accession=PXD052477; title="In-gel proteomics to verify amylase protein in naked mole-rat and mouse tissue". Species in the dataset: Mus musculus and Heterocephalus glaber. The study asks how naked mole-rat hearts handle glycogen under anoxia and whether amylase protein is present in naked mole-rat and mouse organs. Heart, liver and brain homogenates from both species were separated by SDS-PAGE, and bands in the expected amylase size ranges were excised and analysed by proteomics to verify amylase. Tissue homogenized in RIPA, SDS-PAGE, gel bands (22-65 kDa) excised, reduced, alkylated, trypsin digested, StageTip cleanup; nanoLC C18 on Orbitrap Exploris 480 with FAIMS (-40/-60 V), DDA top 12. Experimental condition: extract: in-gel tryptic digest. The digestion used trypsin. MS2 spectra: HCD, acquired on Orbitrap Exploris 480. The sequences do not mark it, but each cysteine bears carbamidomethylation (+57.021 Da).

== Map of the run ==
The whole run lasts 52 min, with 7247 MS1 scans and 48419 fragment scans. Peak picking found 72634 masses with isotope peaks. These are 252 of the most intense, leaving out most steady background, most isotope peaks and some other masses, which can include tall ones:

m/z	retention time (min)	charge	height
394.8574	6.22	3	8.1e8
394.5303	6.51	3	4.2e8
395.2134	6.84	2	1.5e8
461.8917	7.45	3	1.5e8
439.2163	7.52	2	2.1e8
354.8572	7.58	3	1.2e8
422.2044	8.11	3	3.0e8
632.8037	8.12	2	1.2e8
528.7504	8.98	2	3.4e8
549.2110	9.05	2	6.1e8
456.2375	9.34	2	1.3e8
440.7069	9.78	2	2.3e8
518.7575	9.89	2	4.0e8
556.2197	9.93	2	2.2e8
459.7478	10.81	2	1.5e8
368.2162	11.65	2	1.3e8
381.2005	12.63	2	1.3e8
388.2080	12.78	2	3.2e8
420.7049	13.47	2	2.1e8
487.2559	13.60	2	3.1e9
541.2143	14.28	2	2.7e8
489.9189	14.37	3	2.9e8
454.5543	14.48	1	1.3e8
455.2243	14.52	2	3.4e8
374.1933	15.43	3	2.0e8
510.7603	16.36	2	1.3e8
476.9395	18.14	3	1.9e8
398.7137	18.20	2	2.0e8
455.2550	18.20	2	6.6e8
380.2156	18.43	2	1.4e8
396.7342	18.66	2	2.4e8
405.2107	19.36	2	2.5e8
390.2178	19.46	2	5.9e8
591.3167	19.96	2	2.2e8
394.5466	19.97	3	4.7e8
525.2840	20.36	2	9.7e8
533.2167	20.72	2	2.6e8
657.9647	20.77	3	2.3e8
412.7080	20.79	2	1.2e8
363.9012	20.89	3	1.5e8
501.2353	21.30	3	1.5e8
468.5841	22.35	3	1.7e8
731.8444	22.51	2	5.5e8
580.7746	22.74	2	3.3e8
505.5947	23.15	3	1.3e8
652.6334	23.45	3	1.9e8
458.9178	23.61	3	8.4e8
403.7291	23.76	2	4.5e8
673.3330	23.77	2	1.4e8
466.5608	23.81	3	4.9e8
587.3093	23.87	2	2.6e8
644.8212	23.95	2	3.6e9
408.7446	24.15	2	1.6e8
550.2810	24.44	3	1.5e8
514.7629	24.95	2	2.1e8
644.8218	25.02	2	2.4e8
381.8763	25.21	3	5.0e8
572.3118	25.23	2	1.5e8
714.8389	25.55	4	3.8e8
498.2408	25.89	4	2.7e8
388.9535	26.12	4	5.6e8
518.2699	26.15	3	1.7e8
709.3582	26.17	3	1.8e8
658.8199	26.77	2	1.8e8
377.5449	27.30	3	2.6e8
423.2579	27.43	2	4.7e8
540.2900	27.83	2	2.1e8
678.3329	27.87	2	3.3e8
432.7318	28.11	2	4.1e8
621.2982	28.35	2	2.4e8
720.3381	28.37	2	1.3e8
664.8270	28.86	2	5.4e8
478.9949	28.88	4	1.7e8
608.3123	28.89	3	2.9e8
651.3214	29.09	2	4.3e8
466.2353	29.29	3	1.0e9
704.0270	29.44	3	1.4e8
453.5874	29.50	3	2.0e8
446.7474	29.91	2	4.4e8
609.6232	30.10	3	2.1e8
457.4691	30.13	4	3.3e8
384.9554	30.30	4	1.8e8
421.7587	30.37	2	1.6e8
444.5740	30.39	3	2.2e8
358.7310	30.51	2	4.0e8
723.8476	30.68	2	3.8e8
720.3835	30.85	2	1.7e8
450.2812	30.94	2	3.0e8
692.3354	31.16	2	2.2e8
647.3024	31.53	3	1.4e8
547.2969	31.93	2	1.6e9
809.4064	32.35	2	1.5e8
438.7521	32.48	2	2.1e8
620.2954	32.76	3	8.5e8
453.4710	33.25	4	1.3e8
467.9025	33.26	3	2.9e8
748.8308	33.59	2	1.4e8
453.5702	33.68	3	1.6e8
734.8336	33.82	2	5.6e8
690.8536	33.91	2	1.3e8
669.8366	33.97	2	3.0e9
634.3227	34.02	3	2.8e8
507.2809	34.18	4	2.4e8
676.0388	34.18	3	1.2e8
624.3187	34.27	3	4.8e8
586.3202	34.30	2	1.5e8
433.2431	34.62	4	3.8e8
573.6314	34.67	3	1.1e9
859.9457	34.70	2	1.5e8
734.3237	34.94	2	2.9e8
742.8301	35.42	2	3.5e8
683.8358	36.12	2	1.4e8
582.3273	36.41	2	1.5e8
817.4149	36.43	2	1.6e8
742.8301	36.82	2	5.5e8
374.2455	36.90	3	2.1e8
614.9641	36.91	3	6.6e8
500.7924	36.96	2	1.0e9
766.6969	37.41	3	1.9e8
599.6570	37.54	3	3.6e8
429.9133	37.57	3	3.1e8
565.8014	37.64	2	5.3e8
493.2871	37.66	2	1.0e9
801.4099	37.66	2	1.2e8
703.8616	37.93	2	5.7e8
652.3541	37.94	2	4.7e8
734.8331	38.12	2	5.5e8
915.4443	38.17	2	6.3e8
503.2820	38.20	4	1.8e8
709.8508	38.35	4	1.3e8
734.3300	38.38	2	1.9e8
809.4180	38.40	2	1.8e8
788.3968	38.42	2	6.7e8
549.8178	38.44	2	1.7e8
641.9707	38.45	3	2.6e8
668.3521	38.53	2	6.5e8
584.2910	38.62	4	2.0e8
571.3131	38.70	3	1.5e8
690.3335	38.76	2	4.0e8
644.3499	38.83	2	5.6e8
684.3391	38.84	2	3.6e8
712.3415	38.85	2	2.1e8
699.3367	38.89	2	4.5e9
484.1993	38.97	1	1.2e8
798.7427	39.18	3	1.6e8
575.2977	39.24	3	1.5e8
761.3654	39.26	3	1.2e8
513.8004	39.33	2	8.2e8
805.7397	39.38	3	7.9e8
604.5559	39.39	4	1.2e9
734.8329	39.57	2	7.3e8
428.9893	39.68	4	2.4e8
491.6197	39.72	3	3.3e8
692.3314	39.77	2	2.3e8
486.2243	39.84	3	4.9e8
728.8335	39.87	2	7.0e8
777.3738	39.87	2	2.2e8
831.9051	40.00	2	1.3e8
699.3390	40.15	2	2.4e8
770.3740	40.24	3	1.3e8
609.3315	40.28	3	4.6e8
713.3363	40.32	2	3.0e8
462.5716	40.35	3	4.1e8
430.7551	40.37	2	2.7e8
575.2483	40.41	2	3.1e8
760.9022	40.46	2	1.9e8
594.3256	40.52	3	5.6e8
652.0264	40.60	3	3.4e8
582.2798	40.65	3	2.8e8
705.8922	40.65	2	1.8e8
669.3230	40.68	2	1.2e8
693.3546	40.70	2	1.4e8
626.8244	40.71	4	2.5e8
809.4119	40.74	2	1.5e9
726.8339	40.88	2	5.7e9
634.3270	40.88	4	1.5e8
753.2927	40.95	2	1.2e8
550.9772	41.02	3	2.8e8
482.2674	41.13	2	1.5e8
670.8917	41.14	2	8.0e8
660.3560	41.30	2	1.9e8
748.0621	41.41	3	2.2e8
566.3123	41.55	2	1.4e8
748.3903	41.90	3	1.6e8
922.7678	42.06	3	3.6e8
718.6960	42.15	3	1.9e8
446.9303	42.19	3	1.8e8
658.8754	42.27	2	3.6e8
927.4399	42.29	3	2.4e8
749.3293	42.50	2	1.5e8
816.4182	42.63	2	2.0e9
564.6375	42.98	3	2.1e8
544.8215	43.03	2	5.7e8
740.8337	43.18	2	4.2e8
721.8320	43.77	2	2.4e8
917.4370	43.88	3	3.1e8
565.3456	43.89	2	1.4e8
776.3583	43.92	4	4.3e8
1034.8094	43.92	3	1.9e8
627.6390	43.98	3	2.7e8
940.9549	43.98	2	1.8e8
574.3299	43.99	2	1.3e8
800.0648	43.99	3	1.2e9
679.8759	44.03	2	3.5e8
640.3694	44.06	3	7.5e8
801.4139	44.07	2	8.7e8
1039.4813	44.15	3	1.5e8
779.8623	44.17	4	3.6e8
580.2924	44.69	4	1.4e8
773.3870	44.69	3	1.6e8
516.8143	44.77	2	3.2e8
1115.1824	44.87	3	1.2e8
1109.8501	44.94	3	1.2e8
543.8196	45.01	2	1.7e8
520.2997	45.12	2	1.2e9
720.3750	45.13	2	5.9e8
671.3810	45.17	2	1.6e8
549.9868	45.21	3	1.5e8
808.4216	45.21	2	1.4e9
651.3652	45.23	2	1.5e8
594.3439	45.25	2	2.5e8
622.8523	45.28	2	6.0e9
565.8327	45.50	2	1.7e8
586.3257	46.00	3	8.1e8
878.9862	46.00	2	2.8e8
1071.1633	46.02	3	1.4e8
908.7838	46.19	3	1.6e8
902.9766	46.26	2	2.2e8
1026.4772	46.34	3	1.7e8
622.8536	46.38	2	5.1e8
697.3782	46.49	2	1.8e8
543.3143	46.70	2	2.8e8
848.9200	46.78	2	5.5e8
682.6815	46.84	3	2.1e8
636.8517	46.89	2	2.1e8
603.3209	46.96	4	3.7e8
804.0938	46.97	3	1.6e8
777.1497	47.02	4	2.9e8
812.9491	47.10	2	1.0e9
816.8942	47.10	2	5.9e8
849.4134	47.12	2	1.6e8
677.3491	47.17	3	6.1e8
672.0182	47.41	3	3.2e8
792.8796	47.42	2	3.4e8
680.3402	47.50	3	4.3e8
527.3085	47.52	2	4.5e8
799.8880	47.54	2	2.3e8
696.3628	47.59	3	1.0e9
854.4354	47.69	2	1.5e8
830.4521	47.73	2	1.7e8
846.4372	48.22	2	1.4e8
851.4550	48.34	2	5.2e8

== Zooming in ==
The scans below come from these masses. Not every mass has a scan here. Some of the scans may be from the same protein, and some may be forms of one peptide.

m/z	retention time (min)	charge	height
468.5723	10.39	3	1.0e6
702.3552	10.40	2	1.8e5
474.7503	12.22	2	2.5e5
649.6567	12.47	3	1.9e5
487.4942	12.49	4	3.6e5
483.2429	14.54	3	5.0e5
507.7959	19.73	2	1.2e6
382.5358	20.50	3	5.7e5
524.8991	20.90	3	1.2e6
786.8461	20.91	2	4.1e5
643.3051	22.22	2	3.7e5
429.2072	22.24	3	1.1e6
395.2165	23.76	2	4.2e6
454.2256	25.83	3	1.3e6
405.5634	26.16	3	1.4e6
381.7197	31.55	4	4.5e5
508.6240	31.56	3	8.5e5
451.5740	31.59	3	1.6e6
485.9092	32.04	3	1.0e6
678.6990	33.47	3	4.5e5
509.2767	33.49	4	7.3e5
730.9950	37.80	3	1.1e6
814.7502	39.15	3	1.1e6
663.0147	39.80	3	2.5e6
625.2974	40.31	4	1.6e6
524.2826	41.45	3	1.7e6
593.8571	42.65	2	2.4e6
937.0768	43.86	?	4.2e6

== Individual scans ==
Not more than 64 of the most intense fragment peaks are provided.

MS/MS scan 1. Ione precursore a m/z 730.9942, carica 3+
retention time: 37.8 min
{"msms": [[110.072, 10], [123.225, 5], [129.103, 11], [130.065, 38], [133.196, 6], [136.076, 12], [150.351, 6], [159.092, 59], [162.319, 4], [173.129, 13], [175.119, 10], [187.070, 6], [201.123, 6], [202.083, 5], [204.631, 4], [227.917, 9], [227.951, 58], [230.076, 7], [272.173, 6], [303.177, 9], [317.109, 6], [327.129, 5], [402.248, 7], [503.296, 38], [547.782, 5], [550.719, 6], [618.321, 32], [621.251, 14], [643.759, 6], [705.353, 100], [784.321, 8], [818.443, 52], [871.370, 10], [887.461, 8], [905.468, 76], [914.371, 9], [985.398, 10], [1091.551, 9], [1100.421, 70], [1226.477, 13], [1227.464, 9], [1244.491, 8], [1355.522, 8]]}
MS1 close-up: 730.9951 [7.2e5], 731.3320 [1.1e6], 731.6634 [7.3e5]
Fragment assignments:
y1 +R: 175.119
y2 +Q: 303.177
y3 +V: 402.248
y4 +T: 503.296
y5 +D: 618.321
y6 +S: 705.353
y7 +L: 818.443
y8 +S: 905.468
y9 +W: 1091.551
b2 +GE: 187.070
b5 +YRD: 621.251
b6 +Y: 784.321
b7 +S: 871.370
b8 +N: 985.398
b9 +D: 1100.421
b9 2+: 550.719
b10 2+ +W: 643.759
y8-H2O: 887.461
b11-H2O: 1355.522
int SL-CO: 173.129
int SL: 201.123
int SN: 202.083
int ND: 230.076
int SND: 317.109
imm Y: 136.076
imm W: 159.092
Proposed peptide: GEYRDYSNDWSLSDTVQR, very high
From: Spermatogenesis-defective protein 39 homolog (Vipas39, Q8BGQ1, Mus musculus)

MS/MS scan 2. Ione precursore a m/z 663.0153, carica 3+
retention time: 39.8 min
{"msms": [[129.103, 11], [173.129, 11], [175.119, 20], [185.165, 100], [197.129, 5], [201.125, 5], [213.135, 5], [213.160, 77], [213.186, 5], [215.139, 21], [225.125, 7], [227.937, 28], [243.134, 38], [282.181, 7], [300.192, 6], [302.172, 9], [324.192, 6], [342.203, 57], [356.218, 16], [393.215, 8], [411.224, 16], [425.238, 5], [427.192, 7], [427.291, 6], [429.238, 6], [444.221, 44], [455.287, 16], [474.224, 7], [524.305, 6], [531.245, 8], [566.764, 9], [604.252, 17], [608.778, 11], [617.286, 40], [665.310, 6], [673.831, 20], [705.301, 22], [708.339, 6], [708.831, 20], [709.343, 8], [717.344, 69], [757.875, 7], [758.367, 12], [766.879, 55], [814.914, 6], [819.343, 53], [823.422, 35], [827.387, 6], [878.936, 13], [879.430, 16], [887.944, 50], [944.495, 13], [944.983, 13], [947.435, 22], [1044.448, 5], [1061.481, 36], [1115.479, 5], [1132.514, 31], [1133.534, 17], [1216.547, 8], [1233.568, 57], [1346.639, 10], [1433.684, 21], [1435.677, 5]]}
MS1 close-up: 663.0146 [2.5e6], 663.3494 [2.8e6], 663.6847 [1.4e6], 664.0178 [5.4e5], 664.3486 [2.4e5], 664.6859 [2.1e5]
Fragment assignments:
y1 +R: 175.119
y4 +PGD: 444.221
y5 +C: 604.252
y6 +T: 705.301
y7 +N: 819.343
y8 +K: 947.435
y8 2+: 474.224
y9 +N: 1061.481
y9 2+: 531.245
y10 +A: 1132.514
y10 2+: 566.764
y11 +T: 1233.568
y11 2+: 617.286
y12 +I: 1346.639
y12 2+: 673.831
y13 +S: 1433.684
y13 2+: 717.344
y14 2+ +V: 766.879
y15 2+ +L: 823.422
y16 2+ +E: 887.944
b2 +VL: 213.160
b3 +E: 342.203
b4 +L: 455.287
y4-NH3: 427.192
y9-NH3: 1044.448
y11-NH3: 1216.547
y11-NH3 2+: 608.778
y12-NH3 2+: 665.310
y13-H2O 2+: 708.339
y13-NH3 2+: 708.831
y14-H2O 2+: 757.875
y14-NH3 2+: 758.367
y15-NH3 2+: 814.914
y16-H2O 2+: 878.936
y16-NH3 2+: 879.430
b3-H2O: 324.192
a2: 185.165
a4: 427.291
int SI-CO: 173.129
int IT-H2O: 197.129
int SI: 201.125
int IT: 215.139
int LE-H2O: 225.125
int LE: 243.134
int LVS-H2O: 282.181
int LVS: 300.192
int SIT: 302.172
int LEL: 356.218
int ELVS: 429.238
Proposed peptide: VLELVSITANKNTCPGDR, very high
From: Serine hydroxymethyltransferase, mitochondrial (Shmt2, Q9CZN7, Mus musculus)

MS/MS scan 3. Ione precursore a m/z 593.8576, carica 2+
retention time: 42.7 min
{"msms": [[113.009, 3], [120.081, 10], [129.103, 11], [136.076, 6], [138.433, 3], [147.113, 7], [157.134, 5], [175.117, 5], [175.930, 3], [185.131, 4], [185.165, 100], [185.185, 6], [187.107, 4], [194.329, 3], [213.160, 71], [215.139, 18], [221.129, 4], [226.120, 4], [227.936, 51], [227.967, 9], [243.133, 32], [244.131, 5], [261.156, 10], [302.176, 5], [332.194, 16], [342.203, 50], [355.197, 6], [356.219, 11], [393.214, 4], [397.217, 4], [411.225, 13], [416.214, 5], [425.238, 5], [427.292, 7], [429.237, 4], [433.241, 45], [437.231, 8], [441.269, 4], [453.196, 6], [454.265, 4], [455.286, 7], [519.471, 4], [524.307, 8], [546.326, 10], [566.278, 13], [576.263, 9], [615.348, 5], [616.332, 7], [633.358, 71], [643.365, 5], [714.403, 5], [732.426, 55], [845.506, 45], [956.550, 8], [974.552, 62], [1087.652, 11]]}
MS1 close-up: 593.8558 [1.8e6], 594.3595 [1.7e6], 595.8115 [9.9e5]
Relative to scan 2, this peptide measures about 800.32 Da lighter. The peaks in common include that scan's b2, b3 and b4. Moved by the same mass: that scan's y8 to 147.113 (y1 here), y9 to 261.156 (y2 here), y10 to 332.194 (y3 here), y11 to 433.241 (y4 here), y12 to 546.326 (y5 here).
Fragment assignments:
y1 +K: 147.113
y2 +N: 261.156
y3 +A: 332.194
y4 +T: 433.241
y5 +I: 546.326
y6 +S: 633.358
y7 +V: 732.426
y8 +L: 845.506
y9 +E: 974.552
b2 +VL: 213.160
b3 +E: 342.203
b4 +L: 455.286
y1-H2O: 129.103
y2-NH3: 244.131
y4-NH3: 416.214
y6-H2O: 615.348
y6-NH3: 616.332
y9-H2O: 956.550
a2: 185.165
a4: 427.292
int VS: 187.107
int IT: 215.139
int LE: 243.133
int LEL: 356.219
int ELVS: 429.237
Proposed peptide: VLELVSITANK, very high
From: Serine hydroxymethyltransferase, mitochondrial (Shmt2, Q9CZN7, Mus musculus)

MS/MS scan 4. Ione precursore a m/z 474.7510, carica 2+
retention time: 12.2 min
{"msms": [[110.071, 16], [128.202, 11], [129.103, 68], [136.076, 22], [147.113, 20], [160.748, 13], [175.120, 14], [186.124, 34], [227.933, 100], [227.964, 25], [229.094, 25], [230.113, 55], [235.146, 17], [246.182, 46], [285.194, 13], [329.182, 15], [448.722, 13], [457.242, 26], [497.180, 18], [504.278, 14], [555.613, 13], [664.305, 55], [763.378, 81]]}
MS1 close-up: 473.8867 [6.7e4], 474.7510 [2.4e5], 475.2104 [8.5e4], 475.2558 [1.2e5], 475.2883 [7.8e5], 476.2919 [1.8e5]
Fragment assignments:
y1 +R: 175.120
y4 +SLE: 504.278
y5 +C: 664.305
y6 +V: 763.378
b2 +GK: 186.124
b3 +V: 285.194
Proposed peptide: GKVCSLER, moderate
From: Spermatogenesis-defective protein 39 homolog (Vipas39, Q8BGQ1, Mus musculus), if the peptide is right

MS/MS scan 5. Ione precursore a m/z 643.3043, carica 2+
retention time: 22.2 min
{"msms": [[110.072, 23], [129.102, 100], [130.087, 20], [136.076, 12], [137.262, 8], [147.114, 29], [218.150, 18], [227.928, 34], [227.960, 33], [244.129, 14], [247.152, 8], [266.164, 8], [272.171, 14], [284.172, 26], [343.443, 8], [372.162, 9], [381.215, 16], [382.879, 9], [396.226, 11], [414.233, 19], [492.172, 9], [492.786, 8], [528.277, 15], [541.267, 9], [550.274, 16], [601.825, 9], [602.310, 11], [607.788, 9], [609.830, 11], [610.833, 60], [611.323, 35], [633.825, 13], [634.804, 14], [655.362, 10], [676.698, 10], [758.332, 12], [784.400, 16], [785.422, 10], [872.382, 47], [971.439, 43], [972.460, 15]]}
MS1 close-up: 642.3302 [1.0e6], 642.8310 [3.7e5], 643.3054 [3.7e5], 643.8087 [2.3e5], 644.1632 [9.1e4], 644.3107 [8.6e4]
Fragment assignments:
y1 +K: 147.114
y2 +A: 218.150
y3 +Y: 381.215
y7: 872.382
y8 +V: 971.439
y9 2+ +K: 550.274
y10 2+ +D: 607.788
b4: 414.233
b5 +N: 528.277
b7 +DD: 758.332
y1-H2O: 129.102
y1-NH3: 130.087
y9-H2O 2+: 541.267
b4-H2O: 396.226
precursor-NH3 2+: 634.804
int NDDF: 492.172
imm Y: 136.076
Proposed peptide: ADKVNDDFYAK, high
From: Protein shisa-9 (Shisa9, Q9CZN4, Mus musculus)

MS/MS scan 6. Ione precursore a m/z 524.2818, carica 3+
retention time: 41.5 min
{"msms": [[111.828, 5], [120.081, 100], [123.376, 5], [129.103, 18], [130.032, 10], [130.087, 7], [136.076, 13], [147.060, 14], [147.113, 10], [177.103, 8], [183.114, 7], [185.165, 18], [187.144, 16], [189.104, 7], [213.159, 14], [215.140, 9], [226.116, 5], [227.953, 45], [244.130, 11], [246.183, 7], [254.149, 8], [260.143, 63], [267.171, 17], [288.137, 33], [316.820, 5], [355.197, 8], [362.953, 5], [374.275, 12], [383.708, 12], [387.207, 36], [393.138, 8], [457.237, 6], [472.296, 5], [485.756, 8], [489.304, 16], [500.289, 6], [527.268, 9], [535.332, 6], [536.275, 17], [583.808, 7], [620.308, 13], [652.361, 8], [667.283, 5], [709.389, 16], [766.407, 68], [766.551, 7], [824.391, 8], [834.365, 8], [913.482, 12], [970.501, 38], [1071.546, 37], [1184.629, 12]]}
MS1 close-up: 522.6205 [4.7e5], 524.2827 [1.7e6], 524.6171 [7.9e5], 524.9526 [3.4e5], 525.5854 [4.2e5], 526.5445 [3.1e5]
Fragment assignments:
y1 +K: 147.113
y2 +V: 246.183
y3 +K: 374.275
y4 +D: 489.304
y5 +Y: 652.361
y6 +G: 709.389
y6 2+: 355.197
y7 +G: 766.407
y7 2+: 383.708
y8 +F: 913.482
y8 2+: 457.237
y9 +G: 970.501
y9 2+: 485.756
y10 +T: 1071.546
y10 2+: 536.275
y11 +L: 1184.629
b3 +CLL: 387.207
b4 +L: 500.289
y1-H2O: 129.103
y1-NH3: 130.087
y10-H2O 2+: 527.268
y11-H2O 2+: 583.808
a4: 472.296
int LT-CO: 187.144
int LT: 215.140
int DK: 244.130
int GGYD: 393.138
imm F: 120.081
imm Y: 136.076
Proposed peptide: CLLLTGFGGYDKVK, very high
From: Synaptic vesicle membrane protein VAT-1 homolog (Vat1, A0AAX6RFJ1, Heterocephalus glaber)

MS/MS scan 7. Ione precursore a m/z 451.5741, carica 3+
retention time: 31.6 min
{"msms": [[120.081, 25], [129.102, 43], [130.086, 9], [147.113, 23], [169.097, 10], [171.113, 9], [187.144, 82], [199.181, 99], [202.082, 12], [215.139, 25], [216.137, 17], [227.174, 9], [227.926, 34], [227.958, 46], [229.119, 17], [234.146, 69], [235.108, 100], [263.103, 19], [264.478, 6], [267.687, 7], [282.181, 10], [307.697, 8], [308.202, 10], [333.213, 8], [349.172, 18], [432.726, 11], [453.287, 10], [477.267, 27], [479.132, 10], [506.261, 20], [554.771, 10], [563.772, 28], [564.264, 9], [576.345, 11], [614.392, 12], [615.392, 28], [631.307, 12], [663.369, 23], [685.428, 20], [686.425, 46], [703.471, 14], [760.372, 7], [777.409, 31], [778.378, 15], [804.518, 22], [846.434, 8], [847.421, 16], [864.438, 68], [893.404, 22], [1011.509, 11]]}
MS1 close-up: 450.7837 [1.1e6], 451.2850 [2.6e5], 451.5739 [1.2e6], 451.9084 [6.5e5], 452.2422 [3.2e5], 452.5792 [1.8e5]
Fragment assignments:
y1 +K: 147.113
y2 +S: 234.146
y3 +D: 349.172
y4 +K: 477.267
y5 +V: 576.345
y6 +S: 663.369
y7 +N: 777.409
y8 +S: 864.438
y8 2+: 432.726
y9 +F: 1011.509
y9 2+: 506.261
y10 2+ +D: 563.772
b2 +LI: 227.174
y1-H2O: 129.102
y1-NH3: 130.086
y2-H2O: 216.137
y7-NH3: 760.372
y8-H2O: 846.434
y8-NH3: 847.421
y10-H2O 2+: 554.771
a2: 199.181
int SN: 202.082
int ID: 229.119
int FS: 235.108
int DF: 263.103
imm F: 120.081
Proposed peptide: LIDFSNSVKDSK, very high
From: Plastin-3 (Pls3, B1AX58, Mus musculus)

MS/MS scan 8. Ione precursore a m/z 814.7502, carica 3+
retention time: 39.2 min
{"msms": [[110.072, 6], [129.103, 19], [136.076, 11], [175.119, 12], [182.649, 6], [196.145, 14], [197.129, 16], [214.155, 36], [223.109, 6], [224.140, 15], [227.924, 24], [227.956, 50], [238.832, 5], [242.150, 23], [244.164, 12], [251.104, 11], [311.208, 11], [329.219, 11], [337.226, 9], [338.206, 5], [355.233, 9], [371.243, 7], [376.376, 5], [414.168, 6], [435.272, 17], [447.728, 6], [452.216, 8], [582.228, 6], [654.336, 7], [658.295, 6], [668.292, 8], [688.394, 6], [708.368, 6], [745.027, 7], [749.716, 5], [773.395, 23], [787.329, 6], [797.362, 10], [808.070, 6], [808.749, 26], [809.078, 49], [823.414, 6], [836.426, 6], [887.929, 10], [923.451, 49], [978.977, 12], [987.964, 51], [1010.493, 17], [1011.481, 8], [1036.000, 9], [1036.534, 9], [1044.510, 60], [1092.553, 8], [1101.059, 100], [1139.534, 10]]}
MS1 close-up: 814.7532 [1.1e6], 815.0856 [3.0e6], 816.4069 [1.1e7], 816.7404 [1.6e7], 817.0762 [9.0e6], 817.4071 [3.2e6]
Fragment assignments:
y1 +R: 175.119
y3 +IF: 435.272
y7: 836.426
y8 +S: 923.451
y9 +S: 1010.493
y10 +E: 1139.534
y13 2+ +RHL: 773.395
y15 2+ +ND: 887.929
y17 2+ +EA: 987.964
y18 2+ +I: 1044.510
y19 2+ +I: 1101.059
b2 +QI: 242.150
b3 +I: 355.233
y18-NH3 2+: 1036.000
b2-H2O: 224.140
b3-H2O: 337.226
b3-NH3: 338.206
b9-NH3: 1036.534
b12-NH3 2+: 708.368
b15-H2O 2+: 823.414
a2: 214.155
precursor-H2O 3+: 808.749
precursor-NH3 3+: 809.078
imm H: 110.072
Proposed peptide: QIIIEANDRHLESSGQTDIFR, very high
From: Spermatogenesis-defective protein 39 homolog (Vipas39, Q8BGQ1, Mus musculus)

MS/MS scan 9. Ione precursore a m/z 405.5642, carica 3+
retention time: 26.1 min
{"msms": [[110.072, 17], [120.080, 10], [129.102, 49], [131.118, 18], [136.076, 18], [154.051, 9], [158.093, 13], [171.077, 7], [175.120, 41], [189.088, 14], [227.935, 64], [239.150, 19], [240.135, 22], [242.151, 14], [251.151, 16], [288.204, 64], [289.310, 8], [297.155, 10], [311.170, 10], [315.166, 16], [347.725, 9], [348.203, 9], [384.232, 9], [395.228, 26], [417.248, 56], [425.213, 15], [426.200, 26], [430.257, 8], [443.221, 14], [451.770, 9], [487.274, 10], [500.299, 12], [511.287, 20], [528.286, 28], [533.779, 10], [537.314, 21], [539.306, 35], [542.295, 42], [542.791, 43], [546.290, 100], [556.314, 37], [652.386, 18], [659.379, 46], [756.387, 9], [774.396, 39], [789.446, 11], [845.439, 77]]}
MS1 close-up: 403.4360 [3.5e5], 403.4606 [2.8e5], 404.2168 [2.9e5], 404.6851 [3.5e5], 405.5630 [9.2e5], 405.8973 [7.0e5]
Fragment assignments:
y1 +R: 175.120
y2 +I: 288.204
y3 +E: 417.248
y4 +E: 546.290
y5 +I: 659.379
y6 +D: 774.396
y7 +A: 845.439
y8 2+ +K: 487.274
b2 +LQ: 242.151
b5 +KAD: 556.314
y1-NH3: 158.093
y6-H2O: 756.387
y9-H2O 2+: 542.295
y9-NH3 2+: 542.791
int KAD: 315.166
Proposed peptide: LQKADIEEIR, very high
From: Nucleobindin-2 (Nucb2, P81117, Mus musculus)

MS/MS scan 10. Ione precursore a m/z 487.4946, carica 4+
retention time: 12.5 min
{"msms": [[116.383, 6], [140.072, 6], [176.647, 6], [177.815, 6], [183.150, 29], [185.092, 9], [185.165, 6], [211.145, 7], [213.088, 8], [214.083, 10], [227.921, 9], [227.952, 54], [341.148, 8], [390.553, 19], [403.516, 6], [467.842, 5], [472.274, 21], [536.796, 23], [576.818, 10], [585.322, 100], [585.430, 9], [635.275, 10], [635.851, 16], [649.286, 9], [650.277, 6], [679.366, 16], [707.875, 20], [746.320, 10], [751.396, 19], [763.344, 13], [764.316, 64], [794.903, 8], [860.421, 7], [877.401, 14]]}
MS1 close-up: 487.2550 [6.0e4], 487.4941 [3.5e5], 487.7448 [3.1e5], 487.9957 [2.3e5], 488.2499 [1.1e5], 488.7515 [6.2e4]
Fragment assignments:
y8 2+: 472.274
y9 2+ +E: 536.796
y10 2+ +P: 585.322
y10 3+: 390.553
y11 2+ +T: 635.851
y12 2+ +S: 679.366
y13 2+ +G: 707.875
y14 2+ +S: 751.396
y15 2+ +S: 794.903
y10-NH3 2+: 576.818
b2-H2O: 213.088
b4-H2O: 341.148
Proposed peptide: ETAGSSGSTPEGREQLKGR, high
From: Spermatogenesis-defective protein 39 homolog (Vipas39, Q8BGQ1, Mus musculus)

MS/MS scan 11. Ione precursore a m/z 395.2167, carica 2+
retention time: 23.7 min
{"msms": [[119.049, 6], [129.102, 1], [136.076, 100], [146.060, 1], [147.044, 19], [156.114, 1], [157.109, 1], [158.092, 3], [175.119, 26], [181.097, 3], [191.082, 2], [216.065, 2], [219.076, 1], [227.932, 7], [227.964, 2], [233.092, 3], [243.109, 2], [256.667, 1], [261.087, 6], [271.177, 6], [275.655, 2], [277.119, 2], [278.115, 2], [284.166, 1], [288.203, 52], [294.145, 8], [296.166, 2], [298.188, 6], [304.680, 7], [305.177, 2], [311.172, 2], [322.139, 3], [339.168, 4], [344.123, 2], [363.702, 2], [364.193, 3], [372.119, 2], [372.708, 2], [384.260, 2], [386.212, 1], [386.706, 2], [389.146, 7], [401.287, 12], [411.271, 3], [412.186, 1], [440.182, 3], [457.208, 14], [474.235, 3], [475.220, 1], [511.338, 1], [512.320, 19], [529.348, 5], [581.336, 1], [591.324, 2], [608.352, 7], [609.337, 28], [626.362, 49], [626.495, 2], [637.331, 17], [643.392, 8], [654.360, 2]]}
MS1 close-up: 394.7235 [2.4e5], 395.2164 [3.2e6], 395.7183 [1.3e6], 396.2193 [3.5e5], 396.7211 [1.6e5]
Fragment assignments:
y1 +R: 175.119
y2 +L: 288.203
y3 +L: 401.287
y5 +AG: 529.348
b2 +[+42.0106]-M[+15.9949]A: 261.087
b4 +AG: 389.146
y1-H2O: 157.109
y1-NH3: 158.092
y2-NH3: 271.177
y3-NH3: 384.260
y5-NH3: 512.320
y5-NH3 2+: 256.667
a2: 233.092
precursor-H2O 2+: 386.212
precursor-NH3 2+: 386.706
Proposed peptide: [+42.0106]-M[+15.9949]AAGLLR, very low
From: Ankyrin repeat, SAM and basic leucine zipper domain-containing protein 1 (ASZ1, G5B3Q9, Heterocephalus glaber), if the peptide is right

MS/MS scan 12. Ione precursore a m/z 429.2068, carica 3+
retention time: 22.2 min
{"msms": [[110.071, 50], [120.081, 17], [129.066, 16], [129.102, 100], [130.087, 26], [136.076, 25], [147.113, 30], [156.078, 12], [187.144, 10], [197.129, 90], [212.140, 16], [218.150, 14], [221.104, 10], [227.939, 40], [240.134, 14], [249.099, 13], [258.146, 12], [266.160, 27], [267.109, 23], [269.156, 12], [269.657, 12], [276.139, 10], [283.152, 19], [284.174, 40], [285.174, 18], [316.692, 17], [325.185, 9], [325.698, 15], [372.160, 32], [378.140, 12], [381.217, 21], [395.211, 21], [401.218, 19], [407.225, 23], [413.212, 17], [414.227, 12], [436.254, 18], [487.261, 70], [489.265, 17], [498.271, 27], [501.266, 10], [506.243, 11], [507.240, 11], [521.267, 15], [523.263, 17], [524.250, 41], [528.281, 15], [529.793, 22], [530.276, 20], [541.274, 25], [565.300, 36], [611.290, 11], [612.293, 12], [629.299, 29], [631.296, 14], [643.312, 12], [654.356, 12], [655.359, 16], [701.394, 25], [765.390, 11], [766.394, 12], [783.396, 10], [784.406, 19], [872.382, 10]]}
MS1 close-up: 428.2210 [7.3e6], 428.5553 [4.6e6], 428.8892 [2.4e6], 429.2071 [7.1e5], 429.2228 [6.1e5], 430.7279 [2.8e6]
Same neutral mass as scan 5, in a different charge state and at about the same time. Shared peaks include scan 5's b4, b5, y1, y2, y3 and y7.
Fragment assignments:
y1 +K: 147.113
y2 +A: 218.150
y3 +Y: 381.217
y7: 872.382
b4: 414.227
b5 +N: 528.281
b6 +D: 643.312
y1-H2O: 129.102
y1-NH3: 130.087
y9-H2O 2+: 541.274
imm F: 120.081
imm Y: 136.076
Proposed peptide: ADKVNDDFYAK, high
From: Protein shisa-9 (Shisa9, Q9CZN4, Mus musculus)

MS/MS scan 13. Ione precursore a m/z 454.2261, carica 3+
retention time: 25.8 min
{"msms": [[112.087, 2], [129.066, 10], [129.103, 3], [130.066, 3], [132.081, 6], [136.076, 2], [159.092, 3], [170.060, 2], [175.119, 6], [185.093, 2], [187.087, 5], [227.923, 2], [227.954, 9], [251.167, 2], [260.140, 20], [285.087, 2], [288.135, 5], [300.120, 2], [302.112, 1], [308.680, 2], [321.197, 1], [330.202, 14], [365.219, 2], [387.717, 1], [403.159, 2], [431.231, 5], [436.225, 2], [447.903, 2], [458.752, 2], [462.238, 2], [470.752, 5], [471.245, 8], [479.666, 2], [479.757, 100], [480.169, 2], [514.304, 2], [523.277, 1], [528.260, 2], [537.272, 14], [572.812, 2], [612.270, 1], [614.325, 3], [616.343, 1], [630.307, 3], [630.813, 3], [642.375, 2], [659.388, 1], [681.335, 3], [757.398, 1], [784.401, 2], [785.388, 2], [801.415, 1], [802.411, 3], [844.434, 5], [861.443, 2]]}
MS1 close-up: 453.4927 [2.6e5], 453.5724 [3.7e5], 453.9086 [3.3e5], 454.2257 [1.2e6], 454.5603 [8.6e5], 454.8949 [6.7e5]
Fragment assignments:
y1 +R: 175.119
y5: 659.388
y5 2+: 330.202
y6 2+ +D: 387.717
y7 +S: 861.443
y7 2+: 431.231
y8 2+ +P: 479.757
y9 2+ +D: 537.272
y10 2+ +W: 630.307
b2 +TW: 288.135
b3 +D: 403.159
y4-NH3: 514.304
y5-NH3: 642.375
y5-H2O 2+: 321.197
y6-NH3: 757.398
y7-NH3: 844.434
y8-H2O 2+: 470.752
y8-NH3 2+: 471.245
y9-H2O 2+: 528.260
a2: 260.140
int PS: 185.093
int DPS: 300.120
int WD: 302.112
imm R-NH3: 112.087
imm W: 159.092
y10 2+ 13C: 630.813
Proposed peptide: TWDPSDQSLRR, very high
From: Protein shisa-9 (Shisa9, Q9CZN4, Mus musculus)

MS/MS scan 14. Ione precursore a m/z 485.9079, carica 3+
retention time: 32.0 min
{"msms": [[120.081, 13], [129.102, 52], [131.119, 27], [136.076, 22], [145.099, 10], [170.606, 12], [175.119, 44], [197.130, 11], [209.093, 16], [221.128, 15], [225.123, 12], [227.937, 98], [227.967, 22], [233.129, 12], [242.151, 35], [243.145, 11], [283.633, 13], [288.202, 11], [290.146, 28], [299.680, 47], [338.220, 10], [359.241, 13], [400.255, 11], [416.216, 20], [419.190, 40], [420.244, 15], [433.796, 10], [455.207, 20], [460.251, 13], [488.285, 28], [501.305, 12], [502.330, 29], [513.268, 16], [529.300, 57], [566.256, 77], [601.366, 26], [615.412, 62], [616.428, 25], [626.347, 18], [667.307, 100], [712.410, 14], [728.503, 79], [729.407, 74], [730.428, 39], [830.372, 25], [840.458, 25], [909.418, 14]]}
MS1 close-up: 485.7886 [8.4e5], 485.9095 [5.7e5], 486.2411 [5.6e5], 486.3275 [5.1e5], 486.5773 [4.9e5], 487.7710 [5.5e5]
Fragment assignments:
y1 +R: 175.119
y2 +D: 290.146
y3 +E: 419.190
y4 +F: 566.256
y4 2+: 283.633
y5 +T: 667.307
y6 +Y: 830.372
b4: 416.216
b5 +I: 529.300
b6 +P: 626.347
y7-H2O: 909.418
y7-H2O 2+: 455.207
a5: 501.305
imm F: 120.081
imm Y: 136.076
Proposed peptide: TGKEIPYTFEDR, very high
From: Serine hydroxymethyltransferase, mitochondrial (Shmt2, Q9CZN7, Mus musculus)

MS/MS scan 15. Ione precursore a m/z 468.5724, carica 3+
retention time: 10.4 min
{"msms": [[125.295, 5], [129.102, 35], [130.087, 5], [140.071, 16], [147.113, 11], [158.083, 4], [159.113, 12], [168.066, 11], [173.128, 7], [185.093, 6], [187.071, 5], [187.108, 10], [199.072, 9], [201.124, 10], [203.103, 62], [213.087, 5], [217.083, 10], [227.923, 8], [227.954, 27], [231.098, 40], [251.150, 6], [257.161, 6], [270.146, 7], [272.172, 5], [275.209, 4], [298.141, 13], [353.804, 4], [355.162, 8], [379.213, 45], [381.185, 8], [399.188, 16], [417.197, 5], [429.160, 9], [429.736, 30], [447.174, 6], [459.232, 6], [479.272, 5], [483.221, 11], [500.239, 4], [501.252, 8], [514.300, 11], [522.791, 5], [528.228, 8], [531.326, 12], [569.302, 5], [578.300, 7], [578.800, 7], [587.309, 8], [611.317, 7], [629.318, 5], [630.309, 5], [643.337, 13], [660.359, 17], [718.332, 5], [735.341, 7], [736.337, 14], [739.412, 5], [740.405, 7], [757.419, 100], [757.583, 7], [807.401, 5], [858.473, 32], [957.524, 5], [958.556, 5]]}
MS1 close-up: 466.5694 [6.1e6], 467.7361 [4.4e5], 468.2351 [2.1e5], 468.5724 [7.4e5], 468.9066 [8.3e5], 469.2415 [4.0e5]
Fragment assignments:
y1 +K: 147.113
y9: 957.524
y9 2+: 479.272
y10 2+ +S: 522.791
y11 2+ +E: 587.309
b2 +TE: 231.098
b4 +ES: 447.174
y1-H2O: 129.102
y1-NH3: 130.087
y11-H2O 2+: 578.300
y11-NH3 2+: 578.800
b2-H2O: 213.087
b4-H2O: 429.160
a2: 203.103
Proposed peptide: TEESTKENLGAPK, high
From: Transmembrane protein 100 (Tmem100, Q9CQG9, Mus musculus)

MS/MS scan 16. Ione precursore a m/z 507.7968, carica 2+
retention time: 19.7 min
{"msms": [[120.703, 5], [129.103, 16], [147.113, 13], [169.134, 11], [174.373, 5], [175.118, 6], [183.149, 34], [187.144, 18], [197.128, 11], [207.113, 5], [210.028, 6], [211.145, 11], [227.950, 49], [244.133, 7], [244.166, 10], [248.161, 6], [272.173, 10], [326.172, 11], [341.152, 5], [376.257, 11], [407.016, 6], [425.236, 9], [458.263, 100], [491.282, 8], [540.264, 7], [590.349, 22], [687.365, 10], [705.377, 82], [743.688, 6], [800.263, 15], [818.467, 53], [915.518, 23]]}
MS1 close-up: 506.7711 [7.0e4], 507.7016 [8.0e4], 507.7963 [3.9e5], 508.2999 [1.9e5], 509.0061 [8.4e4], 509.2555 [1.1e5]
Fragment assignments:
y1 +K: 147.113
y2 +T: 248.161
y3 +K: 376.257
y4 +D: 491.282
y5 +V: 590.349
y6 +D: 705.377
y7 +I: 818.467
y8 +P: 915.518
y8 2+: 458.263
b2 +VP: 197.128
b4 +ID: 425.236
y1-H2O: 129.103
y6-H2O: 687.365
a2: 169.134
int PI-CO: 183.149
int PI: 211.145
int PID: 326.172
int PIDVD: 540.264
Proposed peptide: VPIDVDKTK, very high
From: Nucleobindin-2 (Nucb2, P81117, Mus musculus)

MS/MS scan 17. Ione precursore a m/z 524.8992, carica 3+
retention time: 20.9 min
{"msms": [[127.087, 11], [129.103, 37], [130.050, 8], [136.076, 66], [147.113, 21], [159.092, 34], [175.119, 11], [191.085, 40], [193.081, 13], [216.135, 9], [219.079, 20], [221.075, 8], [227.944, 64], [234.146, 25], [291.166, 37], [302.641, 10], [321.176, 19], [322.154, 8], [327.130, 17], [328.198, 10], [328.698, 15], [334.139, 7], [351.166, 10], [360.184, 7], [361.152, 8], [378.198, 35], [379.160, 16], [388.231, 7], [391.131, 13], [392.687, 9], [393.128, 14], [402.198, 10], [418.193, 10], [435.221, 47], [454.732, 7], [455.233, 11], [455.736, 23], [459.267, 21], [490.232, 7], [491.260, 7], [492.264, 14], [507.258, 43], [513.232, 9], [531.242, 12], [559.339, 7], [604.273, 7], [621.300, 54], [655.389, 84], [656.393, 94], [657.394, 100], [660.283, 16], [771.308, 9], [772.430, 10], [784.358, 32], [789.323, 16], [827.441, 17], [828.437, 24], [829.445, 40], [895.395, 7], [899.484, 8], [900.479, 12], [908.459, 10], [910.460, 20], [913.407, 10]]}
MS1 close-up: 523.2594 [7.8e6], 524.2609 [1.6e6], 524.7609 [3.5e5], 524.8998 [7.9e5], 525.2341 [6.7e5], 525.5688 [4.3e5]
Fragment assignments:
y1 +K: 147.113
y2 +S: 234.146
y3 +S: 321.176
y4 +N: 435.221
y5 +W: 621.300
y6 +Y: 784.358
y6 2+: 392.687
y7 +E: 913.407
b4: 402.198
b5 +E: 531.242
b6 +E: 660.283
b7 +E: 789.323
y1-H2O: 129.103
y2-H2O: 216.135
y4-NH3: 418.193
y5-NH3: 604.273
y5-NH3 2+: 302.641
y7-H2O: 895.395
b5-H2O: 513.232
b7-H2O: 771.308
imm Y: 136.076
imm W: 159.092
Proposed peptide: TKGDEEEYWNSSK, very high
From: Spermatogenesis-defective protein 39 homolog (Vipas39, Q8BGQ1, Mus musculus)

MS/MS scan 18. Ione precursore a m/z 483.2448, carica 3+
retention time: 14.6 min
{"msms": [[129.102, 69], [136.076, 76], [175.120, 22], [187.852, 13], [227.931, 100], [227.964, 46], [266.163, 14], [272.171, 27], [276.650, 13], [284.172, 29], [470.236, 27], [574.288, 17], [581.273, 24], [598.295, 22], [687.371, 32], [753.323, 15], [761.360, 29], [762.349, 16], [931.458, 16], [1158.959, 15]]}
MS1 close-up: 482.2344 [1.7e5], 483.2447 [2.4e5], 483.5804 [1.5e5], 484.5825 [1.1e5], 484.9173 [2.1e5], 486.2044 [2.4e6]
Fragment assignments:
y2 +HK: 284.172
y4 +AN[+0.9840]: 470.236
y5 +Q: 598.295
y6 +Y: 761.360
y8 +GL: 931.458
y10 2+ +TE: 581.273
b6: 574.288
b7 +L: 687.371
y1-H2O: 129.102
y2-H2O: 266.163
imm Y: 136.076
Proposed peptide: SKATEGLYQAN[+0.9840]HK, high
From: Metabotropic glycine receptor (Gpr158, Q8C419, Mus musculus)

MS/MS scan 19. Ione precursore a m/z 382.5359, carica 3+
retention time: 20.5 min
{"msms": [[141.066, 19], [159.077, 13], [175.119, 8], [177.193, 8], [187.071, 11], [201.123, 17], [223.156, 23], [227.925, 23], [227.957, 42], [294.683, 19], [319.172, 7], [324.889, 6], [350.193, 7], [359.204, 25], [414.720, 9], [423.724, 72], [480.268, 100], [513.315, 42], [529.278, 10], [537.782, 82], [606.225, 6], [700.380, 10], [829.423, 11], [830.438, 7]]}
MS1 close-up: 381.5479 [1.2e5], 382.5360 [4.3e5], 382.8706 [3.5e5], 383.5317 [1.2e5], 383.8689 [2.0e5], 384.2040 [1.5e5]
Fragment assignments:
y1 +R: 175.119
y3 +SG: 319.172
y5 2+ +IR: 294.683
y6 2+ +E: 359.204
y7 2+ +E: 423.724
y8 2+ +I: 480.268
y9 2+ +D: 537.782
b2 +AD: 187.071
y6-NH3: 700.380
y6-H2O 2+: 350.193
y7-NH3: 829.423
y7-H2O 2+: 414.720
a2: 159.077
Proposed peptide: ADIEEIRSGR, very high
From: Nucleobindin-2 (Nucb2, P81117, Mus musculus)

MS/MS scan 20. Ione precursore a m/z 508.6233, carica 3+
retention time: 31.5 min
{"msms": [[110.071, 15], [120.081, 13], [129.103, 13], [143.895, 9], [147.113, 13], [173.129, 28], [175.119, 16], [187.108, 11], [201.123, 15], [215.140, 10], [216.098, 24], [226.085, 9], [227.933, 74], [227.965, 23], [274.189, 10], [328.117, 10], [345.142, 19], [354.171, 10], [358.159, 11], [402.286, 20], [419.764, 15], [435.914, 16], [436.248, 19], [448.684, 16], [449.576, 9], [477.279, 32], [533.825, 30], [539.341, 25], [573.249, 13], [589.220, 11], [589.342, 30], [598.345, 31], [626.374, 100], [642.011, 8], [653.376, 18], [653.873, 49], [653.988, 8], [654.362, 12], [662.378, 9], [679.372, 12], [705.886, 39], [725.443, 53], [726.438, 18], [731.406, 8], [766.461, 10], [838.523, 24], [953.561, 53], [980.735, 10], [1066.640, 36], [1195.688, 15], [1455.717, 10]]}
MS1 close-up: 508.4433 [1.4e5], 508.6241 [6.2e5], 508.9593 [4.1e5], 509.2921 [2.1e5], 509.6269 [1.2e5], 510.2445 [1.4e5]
Fragment assignments:
y1 +R: 175.119
y2 +V: 274.189
y3 +K: 402.286
y4 +H: 539.341
y5 +S: 626.374
y6 +V: 725.443
y7 +L: 838.523
y7 2+: 419.764
y8 +D: 953.561
y8 2+: 477.279
y9 +L: 1066.640
y9 2+: 533.825
y10 +E: 1195.688
y10 2+: 598.345
y11 2+ +Q: 662.378
y12 2+ +S: 705.886
b2 +LS: 201.123
y10-H2O 2+: 589.342
y11-H2O 2+: 653.376
a2: 173.129
int VS: 187.108
int SQ: 216.098
int SQE: 345.142
int ELD: 358.159
imm H: 110.071
Proposed peptide: LSQELDLVSHKVR, very high
From: Nucleobindin-2 (Nucb2, P81117, Mus musculus)

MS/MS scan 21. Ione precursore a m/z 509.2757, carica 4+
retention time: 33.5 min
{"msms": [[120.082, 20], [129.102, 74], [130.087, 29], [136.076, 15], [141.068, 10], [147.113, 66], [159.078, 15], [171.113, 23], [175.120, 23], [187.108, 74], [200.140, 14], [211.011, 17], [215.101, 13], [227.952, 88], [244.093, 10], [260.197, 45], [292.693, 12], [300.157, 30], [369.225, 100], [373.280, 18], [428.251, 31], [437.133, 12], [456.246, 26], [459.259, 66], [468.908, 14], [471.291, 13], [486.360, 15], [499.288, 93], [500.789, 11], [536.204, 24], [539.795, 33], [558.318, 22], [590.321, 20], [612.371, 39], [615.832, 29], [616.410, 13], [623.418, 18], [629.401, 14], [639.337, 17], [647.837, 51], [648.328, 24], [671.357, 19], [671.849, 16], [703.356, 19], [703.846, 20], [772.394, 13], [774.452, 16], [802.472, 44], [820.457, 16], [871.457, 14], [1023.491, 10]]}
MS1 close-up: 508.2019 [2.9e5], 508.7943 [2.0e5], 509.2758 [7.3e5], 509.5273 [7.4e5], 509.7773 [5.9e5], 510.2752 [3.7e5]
Fragment assignments:
y1 +K: 147.113
y2 +L: 260.197
y3 +L: 373.280
y4 +L: 486.360
y9 2+: 539.795
y10 2+ +T: 590.321
y11 2+ +D: 647.837
b2 +AK: 200.140
b4 +LD: 428.251
b5 +A: 499.288
b6 +L: 612.371
y1-H2O: 129.102
y1-NH3: 130.087
y10-CH4SO 2+: 558.318
y11-CH4SO 2+: 615.832
y12-NH3 2+: 703.356
a5: 471.291
int LDA: 300.157
int M[+15.9949]NHH: 536.204
Proposed peptide: AKLDALQDTGM[+15.9949]NHHLLLK, very high
From: Nucleobindin-2 (Nucb2, P81117, Mus musculus)

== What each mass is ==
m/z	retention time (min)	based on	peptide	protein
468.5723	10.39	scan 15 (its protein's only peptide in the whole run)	TEESTKENLGAPK	Tmem100 (rests on one peptide)
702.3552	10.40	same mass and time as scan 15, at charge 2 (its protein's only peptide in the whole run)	TEESTKENLGAPK	Tmem100 (rests on one peptide)
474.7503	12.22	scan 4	GKVCSLER (uncertain)	Vipas39, if the peptide is right
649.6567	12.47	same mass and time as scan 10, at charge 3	ETAGSSGSTPEGREQLKGR	Vipas39
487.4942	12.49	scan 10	ETAGSSGSTPEGREQLKGR	Vipas39
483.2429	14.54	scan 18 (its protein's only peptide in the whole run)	SKATEGLYQAN[+0.9840]HK	Gpr158 (rests on one peptide)
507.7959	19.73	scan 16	VPIDVDKTK	Nucb2
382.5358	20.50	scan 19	ADIEEIRSGR	Nucb2
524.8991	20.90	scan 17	TKGDEEEYWNSSK	Vipas39
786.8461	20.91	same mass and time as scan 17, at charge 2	TKGDEEEYWNSSK	Vipas39
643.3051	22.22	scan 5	ADKVNDDFYAK	Shisa9
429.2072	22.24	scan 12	ADKVNDDFYAK	Shisa9
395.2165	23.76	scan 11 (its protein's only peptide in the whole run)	[+42.0106]-M[+15.9949]AAGLLR (only a guess)	ASZ1, if the peptide is right (rests on one peptide)
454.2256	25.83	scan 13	TWDPSDQSLRR	Shisa9
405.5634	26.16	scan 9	LQKADIEEIR	Nucb2
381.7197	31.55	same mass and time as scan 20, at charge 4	LSQELDLVSHKVR	Nucb2
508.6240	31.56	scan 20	LSQELDLVSHKVR	Nucb2
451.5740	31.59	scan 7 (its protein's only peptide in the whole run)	LIDFSNSVKDSK	Pls3 (rests on one peptide)
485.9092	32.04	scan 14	TGKEIPYTFEDR	Shmt2
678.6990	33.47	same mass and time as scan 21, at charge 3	AKLDALQDTGM[+15.9949]NHHLLLK	Nucb2
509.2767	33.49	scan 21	AKLDALQDTGM[+15.9949]NHHLLLK	Nucb2
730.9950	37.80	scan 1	GEYRDYSNDWSLSDTVQR	Vipas39
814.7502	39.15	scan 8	QIIIEANDRHLESSGQTDIFR	Vipas39
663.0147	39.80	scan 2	VLELVSITANKNTCPGDR	Shmt2
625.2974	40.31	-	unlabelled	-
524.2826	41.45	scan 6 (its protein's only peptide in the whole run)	CLLLTGFGGYDKVK	Vat1 (rests on one peptide)
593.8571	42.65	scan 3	VLELVSITANK	Shmt2
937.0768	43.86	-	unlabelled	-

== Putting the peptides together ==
- Scans 1, 8, 10 and 17: 4 peptides of Spermatogenesis-defective protein 39 homolog (Vipas39, Q8BGQ1, Mus musculus). These scans cover residues 4-16, 73-91, 144-161 and 298-318 of its 491 residues. Scan 4 may belong here too.
- Scans 2, 3 and 14: 3 peptides of Serine hydroxymethyltransferase, mitochondrial (Shmt2, Q9CZN7, Mus musculus). These scans cover residues 303-314 and 399-416 of its 504 residues.
- Scans 5, 12 and 13: 2 peptides of Protein shisa-9 (Shisa9, Q9CZN4, Mus musculus). These scans cover residues 299-309 and 370-380 of its 424 residues.
- Scans 9, 16, 19, 20 and 21: 5 peptides of Nucleobindin-2 (Nucb2, P81117, Mus musculus). These scans cover residues 25-33, 75-100 and 120-137 of its 420 residues.